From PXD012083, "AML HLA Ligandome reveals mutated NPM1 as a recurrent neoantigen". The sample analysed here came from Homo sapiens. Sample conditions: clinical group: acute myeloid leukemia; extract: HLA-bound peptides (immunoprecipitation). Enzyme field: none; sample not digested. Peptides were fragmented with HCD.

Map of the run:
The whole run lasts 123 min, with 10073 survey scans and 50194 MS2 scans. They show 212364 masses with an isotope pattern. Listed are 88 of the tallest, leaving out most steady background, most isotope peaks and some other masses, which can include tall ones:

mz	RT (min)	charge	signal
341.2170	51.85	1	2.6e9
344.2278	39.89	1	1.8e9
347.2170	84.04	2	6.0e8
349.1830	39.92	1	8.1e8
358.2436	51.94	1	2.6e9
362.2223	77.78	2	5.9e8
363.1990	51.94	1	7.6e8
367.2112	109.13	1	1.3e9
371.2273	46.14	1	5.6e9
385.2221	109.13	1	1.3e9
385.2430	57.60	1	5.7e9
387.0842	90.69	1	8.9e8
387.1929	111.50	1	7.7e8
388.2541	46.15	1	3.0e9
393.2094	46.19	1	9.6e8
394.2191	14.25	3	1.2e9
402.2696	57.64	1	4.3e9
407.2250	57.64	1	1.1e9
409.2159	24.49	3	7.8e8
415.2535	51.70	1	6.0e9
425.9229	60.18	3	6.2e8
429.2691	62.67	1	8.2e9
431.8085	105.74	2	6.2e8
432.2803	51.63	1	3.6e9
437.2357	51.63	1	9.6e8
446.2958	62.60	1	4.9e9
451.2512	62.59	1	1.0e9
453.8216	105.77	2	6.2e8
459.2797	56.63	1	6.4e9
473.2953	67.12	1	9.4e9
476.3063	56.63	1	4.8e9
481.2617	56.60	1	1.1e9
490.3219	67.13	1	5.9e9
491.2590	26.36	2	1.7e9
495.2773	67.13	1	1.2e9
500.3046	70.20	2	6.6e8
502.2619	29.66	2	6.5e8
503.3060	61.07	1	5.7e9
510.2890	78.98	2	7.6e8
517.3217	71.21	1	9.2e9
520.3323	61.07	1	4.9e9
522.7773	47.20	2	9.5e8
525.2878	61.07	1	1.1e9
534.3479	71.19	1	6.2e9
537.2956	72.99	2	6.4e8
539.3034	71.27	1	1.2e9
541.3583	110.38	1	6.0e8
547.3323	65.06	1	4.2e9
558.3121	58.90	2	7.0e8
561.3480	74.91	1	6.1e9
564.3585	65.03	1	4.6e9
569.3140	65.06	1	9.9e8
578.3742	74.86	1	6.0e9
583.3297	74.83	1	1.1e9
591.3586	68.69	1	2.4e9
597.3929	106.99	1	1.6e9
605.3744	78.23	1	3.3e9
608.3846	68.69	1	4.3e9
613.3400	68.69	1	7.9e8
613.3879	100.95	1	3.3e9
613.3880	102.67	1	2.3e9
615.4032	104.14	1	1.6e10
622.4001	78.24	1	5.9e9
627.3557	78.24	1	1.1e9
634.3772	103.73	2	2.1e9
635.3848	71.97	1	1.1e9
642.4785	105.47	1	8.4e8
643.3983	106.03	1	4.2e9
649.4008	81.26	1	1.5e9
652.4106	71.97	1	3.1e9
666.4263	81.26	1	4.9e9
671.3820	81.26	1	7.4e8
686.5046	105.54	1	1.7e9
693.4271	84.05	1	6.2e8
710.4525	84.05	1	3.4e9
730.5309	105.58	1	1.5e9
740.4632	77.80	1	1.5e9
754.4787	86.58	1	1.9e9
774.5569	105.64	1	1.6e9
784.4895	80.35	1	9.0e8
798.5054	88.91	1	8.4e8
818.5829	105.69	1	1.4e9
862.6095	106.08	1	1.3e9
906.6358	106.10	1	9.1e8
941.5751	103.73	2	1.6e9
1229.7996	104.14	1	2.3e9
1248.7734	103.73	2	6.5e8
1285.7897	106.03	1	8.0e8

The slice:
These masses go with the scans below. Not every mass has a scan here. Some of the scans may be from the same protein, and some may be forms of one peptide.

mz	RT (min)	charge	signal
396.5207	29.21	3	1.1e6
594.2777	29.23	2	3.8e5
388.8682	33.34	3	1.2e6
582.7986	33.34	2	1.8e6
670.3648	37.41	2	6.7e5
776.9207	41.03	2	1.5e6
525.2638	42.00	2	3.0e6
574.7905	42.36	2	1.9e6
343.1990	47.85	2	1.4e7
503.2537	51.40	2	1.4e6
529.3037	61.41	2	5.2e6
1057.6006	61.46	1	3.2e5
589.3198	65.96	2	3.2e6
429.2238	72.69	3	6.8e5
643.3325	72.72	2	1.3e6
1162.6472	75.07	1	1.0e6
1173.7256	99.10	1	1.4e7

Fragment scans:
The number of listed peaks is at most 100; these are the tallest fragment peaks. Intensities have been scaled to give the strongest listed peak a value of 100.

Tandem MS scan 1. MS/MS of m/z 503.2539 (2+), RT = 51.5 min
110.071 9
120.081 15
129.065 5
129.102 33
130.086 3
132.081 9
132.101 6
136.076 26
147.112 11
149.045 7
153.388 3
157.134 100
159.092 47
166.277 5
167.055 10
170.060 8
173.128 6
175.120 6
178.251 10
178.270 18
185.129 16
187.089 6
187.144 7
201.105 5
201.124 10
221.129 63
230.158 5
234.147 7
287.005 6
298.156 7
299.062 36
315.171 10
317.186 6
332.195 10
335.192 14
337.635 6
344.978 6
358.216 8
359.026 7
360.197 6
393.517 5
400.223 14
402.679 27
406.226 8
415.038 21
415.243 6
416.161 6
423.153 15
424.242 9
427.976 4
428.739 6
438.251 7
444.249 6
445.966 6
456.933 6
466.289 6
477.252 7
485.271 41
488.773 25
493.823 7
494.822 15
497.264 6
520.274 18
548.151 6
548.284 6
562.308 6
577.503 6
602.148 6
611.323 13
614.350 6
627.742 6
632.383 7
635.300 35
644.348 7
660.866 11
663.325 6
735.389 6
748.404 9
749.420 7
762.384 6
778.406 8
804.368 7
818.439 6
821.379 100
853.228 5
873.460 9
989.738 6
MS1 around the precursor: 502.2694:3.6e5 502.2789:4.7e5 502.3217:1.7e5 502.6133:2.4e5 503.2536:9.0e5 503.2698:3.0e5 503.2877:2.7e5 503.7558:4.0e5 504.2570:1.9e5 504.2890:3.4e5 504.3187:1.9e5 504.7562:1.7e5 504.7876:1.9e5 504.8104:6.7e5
Sequence: AIWDNATSK (0.99)
Protein: Protein 4.1 (EPB41, P11171)
Fragment assignments: 157.134 = a2; 821.379 = y7; 159.092 = immonium W; 635.300 = y6; 129.102 = y1-18; 402.679 = y7-17^2; 520.274 = y5; 185.129 = b2; 335.192 = y3; 147.112 = y1; 406.226 = y4; 234.147 = y2; 317.186 = y3-18; 130.086 = y1-17

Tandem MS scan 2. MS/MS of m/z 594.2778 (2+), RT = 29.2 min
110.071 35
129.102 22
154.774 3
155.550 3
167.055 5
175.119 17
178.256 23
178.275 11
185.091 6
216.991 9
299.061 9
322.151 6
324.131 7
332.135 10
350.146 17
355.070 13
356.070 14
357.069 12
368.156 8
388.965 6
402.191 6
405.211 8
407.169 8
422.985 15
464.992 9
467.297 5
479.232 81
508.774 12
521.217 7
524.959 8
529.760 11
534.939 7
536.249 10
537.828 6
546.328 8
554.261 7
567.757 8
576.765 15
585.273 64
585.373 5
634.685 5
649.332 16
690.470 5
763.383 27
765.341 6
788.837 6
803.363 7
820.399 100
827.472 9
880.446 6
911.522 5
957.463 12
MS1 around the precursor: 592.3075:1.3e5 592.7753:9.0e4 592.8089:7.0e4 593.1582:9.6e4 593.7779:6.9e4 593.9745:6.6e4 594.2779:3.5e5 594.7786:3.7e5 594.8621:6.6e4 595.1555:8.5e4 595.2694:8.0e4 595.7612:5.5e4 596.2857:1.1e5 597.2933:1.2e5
Sequence: ETHGNLMTER (0.99)
Protein: Nucleoporin NUP188 (NUP188, Q5SRE5)
Fragment assignments: 820.399 = y7; 479.232 = y8^2; 585.273 = precursor-18^2; 110.071 = immonium H; 763.383 = y6; 350.146 = b3-18; 175.119 = y1; 649.332 = y5; 957.463 = y8; 529.760 = y9^2; 536.249 = y4; 405.211 = y3; 368.156 = b3; 407.169 = b4-18; 521.217 = b5-18; 803.363 = y7-17; 765.341 = b7-18; 402.191 = y7-17^2

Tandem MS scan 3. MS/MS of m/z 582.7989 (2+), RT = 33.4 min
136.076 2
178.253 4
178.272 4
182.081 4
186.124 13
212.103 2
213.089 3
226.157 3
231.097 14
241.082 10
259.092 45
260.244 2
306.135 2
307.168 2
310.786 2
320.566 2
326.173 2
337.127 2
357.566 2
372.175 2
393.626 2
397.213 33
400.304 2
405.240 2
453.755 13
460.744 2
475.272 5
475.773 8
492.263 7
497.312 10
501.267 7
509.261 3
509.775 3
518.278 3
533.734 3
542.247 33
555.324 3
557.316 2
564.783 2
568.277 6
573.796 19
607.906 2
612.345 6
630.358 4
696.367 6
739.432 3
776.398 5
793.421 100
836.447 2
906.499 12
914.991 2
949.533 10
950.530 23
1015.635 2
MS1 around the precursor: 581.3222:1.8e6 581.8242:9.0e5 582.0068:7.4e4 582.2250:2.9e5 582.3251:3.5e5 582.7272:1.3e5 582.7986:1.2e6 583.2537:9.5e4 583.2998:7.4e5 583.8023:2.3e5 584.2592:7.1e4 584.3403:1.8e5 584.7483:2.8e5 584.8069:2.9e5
Sequence: EEIPKRETY (0.99)
Protein: Large ribosomal subunit protein mL37 (MRPL37, Q9BZE1)
Fragment assignments: 793.421 = y6; 259.092 = b2; 397.213 = y6^2; 573.796 = precursor-18^2; 231.097 = a2; 453.755 = y7^2; 906.499 = y7; 241.082 = b2-18; 492.263 = b8^2; 568.277 = y4; 696.367 = y5; 612.345 = internal PKRET; 776.398 = y6-17; 182.081 = y1; 518.278 = y8^2; 226.157 = internal PK; 372.175 = b3; 136.076 = immonium Y

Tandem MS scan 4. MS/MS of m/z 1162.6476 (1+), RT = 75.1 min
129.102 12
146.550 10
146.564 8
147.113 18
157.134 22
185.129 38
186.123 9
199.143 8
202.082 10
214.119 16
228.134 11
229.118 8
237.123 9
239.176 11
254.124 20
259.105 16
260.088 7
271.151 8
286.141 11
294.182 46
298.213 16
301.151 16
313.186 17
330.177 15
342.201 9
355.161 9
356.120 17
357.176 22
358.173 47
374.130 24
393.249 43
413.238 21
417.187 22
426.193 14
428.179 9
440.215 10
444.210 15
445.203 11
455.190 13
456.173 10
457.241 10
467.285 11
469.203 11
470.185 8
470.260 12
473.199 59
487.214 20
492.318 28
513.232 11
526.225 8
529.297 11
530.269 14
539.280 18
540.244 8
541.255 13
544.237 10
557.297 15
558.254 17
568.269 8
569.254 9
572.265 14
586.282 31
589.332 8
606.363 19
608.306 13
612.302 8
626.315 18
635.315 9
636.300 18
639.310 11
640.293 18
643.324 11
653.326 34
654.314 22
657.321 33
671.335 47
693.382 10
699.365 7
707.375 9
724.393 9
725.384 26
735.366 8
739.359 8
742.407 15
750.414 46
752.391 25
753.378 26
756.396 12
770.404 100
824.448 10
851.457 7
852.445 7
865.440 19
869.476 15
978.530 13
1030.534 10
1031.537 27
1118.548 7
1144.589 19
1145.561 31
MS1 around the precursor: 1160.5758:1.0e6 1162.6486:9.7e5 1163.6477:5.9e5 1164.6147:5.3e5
Sequence: ALLDGSNVVFK (0.99)
Protein: Prefoldin subunit 6 (PFDN6, O15212)
Fragment assignments: 770.404 = b8; 358.173 = internal GSNV; 671.335 = b7; 294.182 = y2; 750.414 = y7; 393.249 = y3; 185.129 = b2; 653.326 = b7-18; 492.318 = y4; 753.378 = b8-17; 752.391 = b8-18; 374.130 = internal DGSN; 654.314 = b7-17; 157.134 = a2; 413.238 = b4; 606.363 = y5; 865.440 = y8; 147.113 = y1; 539.280 = b6-18; 313.186 = internal NVV; 301.151 = internal SNV; 298.213 = b3; 259.105 = internal GSN; 869.476 = b9; 557.297 = b6; 742.407 = a8; 978.530 = y9; 129.102 = y1-18; 470.260 = b5; 529.297 = a6; 286.141 = internal LDG; 342.201 = internal LLD; 589.332 = y5-17; 851.457 = b9-18; 260.088 = internal DGS; 852.445 = b9-17

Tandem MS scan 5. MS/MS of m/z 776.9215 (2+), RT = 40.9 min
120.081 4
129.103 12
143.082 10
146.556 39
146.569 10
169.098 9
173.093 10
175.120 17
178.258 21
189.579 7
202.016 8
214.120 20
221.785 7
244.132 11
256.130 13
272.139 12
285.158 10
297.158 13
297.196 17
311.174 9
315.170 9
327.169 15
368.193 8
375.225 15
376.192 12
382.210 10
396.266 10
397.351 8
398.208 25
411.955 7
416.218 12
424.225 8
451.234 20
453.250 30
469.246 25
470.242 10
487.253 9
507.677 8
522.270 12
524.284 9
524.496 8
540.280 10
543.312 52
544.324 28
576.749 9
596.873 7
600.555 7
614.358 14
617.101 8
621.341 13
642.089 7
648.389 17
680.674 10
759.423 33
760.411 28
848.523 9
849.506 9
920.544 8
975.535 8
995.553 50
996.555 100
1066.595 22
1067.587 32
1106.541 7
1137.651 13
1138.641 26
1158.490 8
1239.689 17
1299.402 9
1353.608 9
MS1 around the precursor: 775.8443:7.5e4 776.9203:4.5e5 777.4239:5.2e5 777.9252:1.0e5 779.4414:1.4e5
Sequence: AAATTAAPAAAAAPAKVE (0.99)
Protein: Large ribosomal subunit protein uL10 (RPLP0, P05388)
Fragment assignments: 543.312 = y5; 995.553 = y11; 453.250 = internal PAAAAA; 469.246 = b6-18; 398.208 = b5-18; 1066.595 = y12; 214.120 = b3; 375.225 = y3; 614.358 = y6; 297.158 = b4-18; 416.218 = b5; 244.132 = internal AAT; 285.158 = internal AAAA; 143.082 = b2; 382.210 = internal PAAAA; 540.280 = b7-18; 311.174 = internal AAPA; 487.253 = b6; 315.170 = b4

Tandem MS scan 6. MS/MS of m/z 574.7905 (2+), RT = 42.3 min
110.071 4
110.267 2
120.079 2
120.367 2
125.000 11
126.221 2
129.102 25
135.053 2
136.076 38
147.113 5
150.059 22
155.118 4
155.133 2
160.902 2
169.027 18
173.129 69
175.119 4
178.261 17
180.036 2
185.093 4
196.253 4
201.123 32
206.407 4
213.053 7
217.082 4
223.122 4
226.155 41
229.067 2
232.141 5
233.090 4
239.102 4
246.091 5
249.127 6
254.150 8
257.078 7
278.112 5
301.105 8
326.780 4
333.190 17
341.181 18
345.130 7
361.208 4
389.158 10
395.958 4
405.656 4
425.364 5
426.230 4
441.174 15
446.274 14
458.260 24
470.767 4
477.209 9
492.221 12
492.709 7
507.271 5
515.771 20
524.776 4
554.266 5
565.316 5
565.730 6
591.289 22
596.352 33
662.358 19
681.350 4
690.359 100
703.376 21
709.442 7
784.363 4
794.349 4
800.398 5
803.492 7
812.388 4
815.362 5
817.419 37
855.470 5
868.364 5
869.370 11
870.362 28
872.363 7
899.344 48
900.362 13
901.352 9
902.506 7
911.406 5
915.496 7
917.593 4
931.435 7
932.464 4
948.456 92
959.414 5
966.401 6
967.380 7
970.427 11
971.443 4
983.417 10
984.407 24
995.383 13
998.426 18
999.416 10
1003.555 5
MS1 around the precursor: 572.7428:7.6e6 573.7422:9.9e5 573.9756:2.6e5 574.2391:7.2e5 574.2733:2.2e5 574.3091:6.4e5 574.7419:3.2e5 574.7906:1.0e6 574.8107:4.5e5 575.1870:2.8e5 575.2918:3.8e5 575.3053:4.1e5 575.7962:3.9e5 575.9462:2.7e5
Sequence: TVMNEQITGR (0.99)
Protein: Dedicator of cytokinesis protein 10 (DOCK10, Q96BY6)
Fragment assignments: 948.456 = y8; 173.129 = a2; 817.419 = y7; 201.123 = b2; 703.376 = y6; 333.190 = y3; 446.274 = y4; 931.435 = y8-17; 232.141 = y2; 800.398 = y7-17; 175.119 = y1

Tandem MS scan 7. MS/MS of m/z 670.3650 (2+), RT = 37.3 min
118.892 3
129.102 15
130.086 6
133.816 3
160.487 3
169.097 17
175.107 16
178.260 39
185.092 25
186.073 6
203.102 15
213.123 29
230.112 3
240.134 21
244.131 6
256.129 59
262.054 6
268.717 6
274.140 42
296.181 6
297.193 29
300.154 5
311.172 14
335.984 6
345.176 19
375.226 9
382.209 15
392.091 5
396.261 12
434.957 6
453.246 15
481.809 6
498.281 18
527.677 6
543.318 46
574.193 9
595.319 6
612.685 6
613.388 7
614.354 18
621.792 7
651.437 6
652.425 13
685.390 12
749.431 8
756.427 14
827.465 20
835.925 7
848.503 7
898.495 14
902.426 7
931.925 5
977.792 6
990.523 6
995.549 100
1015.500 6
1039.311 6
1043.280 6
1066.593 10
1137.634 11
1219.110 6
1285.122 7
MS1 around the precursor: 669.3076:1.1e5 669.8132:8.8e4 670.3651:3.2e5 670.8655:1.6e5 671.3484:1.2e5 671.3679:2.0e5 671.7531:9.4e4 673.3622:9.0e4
Compared with scan 5, the neutral mass is about 213.11 Da lighter. The peaks in common include that scan's y3, y5, y6, y11 and y12. Moved by the same mass: that scan's b5 to 203.102 (b2 here), b6 to 274.140 (b3 here).
Sequence: TTAAPAAAAAPAKVE (0.99)
Protein: Large ribosomal subunit protein uL10 (RPLP0, P05388) (or a close relative)
Fragment assignments: 995.549 = y11; 256.129 = b3-18; 543.318 = y5; 274.140 = b3; 297.193 = internal PAK; 185.092 = b2-18; 240.134 = internal AAP; 827.465 = y9; 345.176 = b4; 498.281 = y11^2; 614.354 = y6; 169.097 = internal AP; 175.107 = a2; 453.246 = internal PAAAAA; 203.102 = b2; 382.209 = internal PAAAA; 898.495 = y10; 756.427 = y8; 311.172 = internal AAPA; 396.261 = internal PAKV; 685.390 = y7; 1137.634 = y13; 1066.593 = y12; 375.226 = y3; 244.131 = internal TAA

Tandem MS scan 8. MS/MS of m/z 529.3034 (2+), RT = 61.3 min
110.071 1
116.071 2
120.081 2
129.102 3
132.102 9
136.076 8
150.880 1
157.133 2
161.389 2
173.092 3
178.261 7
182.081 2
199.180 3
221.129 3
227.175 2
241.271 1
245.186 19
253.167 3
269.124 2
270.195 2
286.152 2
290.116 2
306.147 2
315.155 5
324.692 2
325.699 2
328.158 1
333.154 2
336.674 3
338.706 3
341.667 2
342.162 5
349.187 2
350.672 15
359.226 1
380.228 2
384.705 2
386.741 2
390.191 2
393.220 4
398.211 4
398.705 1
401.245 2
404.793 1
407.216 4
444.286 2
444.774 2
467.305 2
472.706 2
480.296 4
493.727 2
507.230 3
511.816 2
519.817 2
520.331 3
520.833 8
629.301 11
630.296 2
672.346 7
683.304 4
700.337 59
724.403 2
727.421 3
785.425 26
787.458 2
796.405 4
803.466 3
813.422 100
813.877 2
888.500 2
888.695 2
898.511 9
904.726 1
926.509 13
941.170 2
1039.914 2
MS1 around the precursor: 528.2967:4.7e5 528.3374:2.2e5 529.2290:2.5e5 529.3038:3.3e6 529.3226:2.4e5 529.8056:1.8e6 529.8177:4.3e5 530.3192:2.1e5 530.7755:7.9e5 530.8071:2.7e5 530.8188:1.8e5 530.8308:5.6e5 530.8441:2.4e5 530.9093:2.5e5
Sequence: ERQSQALIL (0.90)
Protein: Nucleoporin NUP188 (NUP188, Q5SRE5)
Fragment assignments: 813.422 = b7; 700.337 = b6; 785.425 = a7; 245.186 = y2; 350.672 = b6^2; 926.509 = b8; 629.301 = b5; 132.102 = y1; 898.511 = a8; 672.346 = a6; 315.155 = b5^2; 342.162 = b6-17^2; 796.405 = b7-17; 683.304 = b6-17; 398.211 = b7-18^2; 407.216 = b7^2; 341.667 = b6-18^2; 306.147 = b5-18^2; 227.175 = y2-18; 286.152 = b2; 269.124 = b2-17; 398.705 = b7-17^2

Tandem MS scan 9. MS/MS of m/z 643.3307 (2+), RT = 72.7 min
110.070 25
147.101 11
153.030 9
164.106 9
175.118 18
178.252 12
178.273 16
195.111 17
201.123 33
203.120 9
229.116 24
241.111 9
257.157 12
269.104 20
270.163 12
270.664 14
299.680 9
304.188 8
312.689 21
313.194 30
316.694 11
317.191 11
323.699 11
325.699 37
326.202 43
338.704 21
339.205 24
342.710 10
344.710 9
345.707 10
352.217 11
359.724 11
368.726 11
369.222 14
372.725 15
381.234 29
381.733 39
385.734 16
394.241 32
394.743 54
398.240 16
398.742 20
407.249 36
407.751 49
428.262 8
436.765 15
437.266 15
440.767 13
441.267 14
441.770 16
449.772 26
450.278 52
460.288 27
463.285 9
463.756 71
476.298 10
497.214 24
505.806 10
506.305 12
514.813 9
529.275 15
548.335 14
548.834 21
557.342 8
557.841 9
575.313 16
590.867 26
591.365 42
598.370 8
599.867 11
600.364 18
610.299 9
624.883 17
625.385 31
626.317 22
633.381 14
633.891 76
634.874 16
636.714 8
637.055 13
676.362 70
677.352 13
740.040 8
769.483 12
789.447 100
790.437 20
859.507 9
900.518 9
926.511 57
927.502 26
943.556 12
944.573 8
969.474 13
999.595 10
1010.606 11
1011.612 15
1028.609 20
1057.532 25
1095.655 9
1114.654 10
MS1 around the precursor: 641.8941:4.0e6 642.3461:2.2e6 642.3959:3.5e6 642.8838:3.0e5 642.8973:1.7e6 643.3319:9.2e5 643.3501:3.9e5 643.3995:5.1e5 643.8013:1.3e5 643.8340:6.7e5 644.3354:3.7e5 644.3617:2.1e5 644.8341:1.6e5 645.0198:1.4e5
Sequence: DIMHLTDSVVR (0.99)
Protein: Nucleoporin NUP188 (NUP188, Q5SRE5)
Fragment assignments: 789.447 = y7; 463.756 = y8^2; 676.362 = y6; 926.511 = y8; 201.123 = a2; 460.288 = y4; 1057.532 = y9; 110.070 = immonium H; 229.116 = b2; 497.214 = b4; 175.118 = y1; 575.313 = y5; 529.275 = y9^2; 257.157 = y2-17; 610.299 = b5

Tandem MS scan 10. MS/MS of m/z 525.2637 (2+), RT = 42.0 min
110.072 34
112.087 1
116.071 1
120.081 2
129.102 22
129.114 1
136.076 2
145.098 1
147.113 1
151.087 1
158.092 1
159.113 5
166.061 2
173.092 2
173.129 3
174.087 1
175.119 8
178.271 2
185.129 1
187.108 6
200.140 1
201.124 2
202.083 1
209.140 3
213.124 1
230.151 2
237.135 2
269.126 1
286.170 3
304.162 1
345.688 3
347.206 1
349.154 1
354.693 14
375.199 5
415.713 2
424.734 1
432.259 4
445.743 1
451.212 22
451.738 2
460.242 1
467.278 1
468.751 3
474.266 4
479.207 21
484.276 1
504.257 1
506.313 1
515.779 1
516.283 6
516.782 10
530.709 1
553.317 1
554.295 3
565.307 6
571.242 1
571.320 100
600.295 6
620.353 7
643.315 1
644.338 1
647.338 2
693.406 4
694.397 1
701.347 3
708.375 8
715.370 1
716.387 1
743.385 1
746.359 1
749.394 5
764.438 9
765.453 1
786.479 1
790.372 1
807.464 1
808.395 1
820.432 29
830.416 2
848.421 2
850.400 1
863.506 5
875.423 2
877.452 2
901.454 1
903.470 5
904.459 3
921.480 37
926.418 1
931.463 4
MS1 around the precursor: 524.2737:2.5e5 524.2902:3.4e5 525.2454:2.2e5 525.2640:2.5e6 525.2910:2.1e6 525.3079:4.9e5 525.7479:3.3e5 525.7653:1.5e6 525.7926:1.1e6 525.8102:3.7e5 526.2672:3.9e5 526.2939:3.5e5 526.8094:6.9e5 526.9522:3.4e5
Sequence: (-17.03)-QMVHPVAER (0.99)
Protein: RNA polymerase I-specific transcription initiation factor RRN3 (RRN3, Q9NYV6)
Fragment assignments: 571.320 = y5; 110.072 = immonium H; 451.212 = a4; 479.207 = b4; 354.693 = y6^2; 175.119 = y1; 708.375 = y6; 375.199 = y3; 474.266 = y4; 554.295 = y5-17; 209.140 = internal VH-28; 345.688 = y6-18^2; 237.135 = internal VH; 746.359 = b7; 129.114 = immonium R; 158.092 = y1-17; 304.162 = y2; 112.087 = immonium R-17

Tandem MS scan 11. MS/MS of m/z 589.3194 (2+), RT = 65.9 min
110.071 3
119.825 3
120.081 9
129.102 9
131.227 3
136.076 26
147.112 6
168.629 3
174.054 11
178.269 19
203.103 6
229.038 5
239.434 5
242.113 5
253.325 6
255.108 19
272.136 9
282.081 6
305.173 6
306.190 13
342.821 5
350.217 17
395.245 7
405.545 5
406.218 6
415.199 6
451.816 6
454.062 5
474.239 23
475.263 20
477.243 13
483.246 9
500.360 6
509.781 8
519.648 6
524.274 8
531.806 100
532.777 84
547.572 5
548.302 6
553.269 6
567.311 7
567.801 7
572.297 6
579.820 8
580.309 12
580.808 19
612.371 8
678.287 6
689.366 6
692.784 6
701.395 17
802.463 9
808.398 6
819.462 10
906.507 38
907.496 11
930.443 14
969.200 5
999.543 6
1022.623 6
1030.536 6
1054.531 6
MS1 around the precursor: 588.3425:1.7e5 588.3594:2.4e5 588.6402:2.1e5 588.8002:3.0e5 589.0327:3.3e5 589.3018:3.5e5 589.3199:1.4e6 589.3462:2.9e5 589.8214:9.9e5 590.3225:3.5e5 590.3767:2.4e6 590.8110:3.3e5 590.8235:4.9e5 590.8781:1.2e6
Sequence: unassigned

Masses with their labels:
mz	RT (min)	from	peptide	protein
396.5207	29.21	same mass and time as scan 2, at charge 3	ETHGNLMTER	NUP188
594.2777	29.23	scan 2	ETHGNLMTER	NUP188
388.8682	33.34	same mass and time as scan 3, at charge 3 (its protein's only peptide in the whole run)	EEIPKRETY	MRPL37 (rests on one peptide)
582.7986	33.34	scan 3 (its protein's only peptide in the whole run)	EEIPKRETY	MRPL37 (rests on one peptide)
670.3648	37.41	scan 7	TTAAPAAAAAPAKVE	RPLP0 (or a close relative)
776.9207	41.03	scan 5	AAATTAAPAAAAAPAKVE	RPLP0
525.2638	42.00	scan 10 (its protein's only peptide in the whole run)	(-17.03)-QMVHPVAER	RRN3 (rests on one peptide)
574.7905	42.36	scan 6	TVMNEQITGR	DOCK10
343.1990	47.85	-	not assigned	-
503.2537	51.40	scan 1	AIWDNATSK	EPB41
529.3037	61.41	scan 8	ERQSQALIL	NUP188
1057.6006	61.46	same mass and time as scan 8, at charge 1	ERQSQALIL	NUP188
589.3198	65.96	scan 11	not assigned	-
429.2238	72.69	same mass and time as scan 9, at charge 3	DIMHLTDSVVR	NUP188
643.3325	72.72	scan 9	DIMHLTDSVVR	NUP188
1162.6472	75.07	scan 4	ALLDGSNVVFK	PFDN6
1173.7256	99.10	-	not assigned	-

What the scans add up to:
- Scans 2, 8 and 9: 3 peptides of Nucleoporin NUP188 (NUP188, Q5SRE5). These scans cover residues 115-123, 189-198 and 1119-1129 of its 1749 residues.
- Scans 5 and 7: 2 peptides of Large ribosomal subunit protein uL10 (RPLP0, P05388). These scans cover residues 282-299 of its 317 residues. 1 of the peptides could also come from a close relative.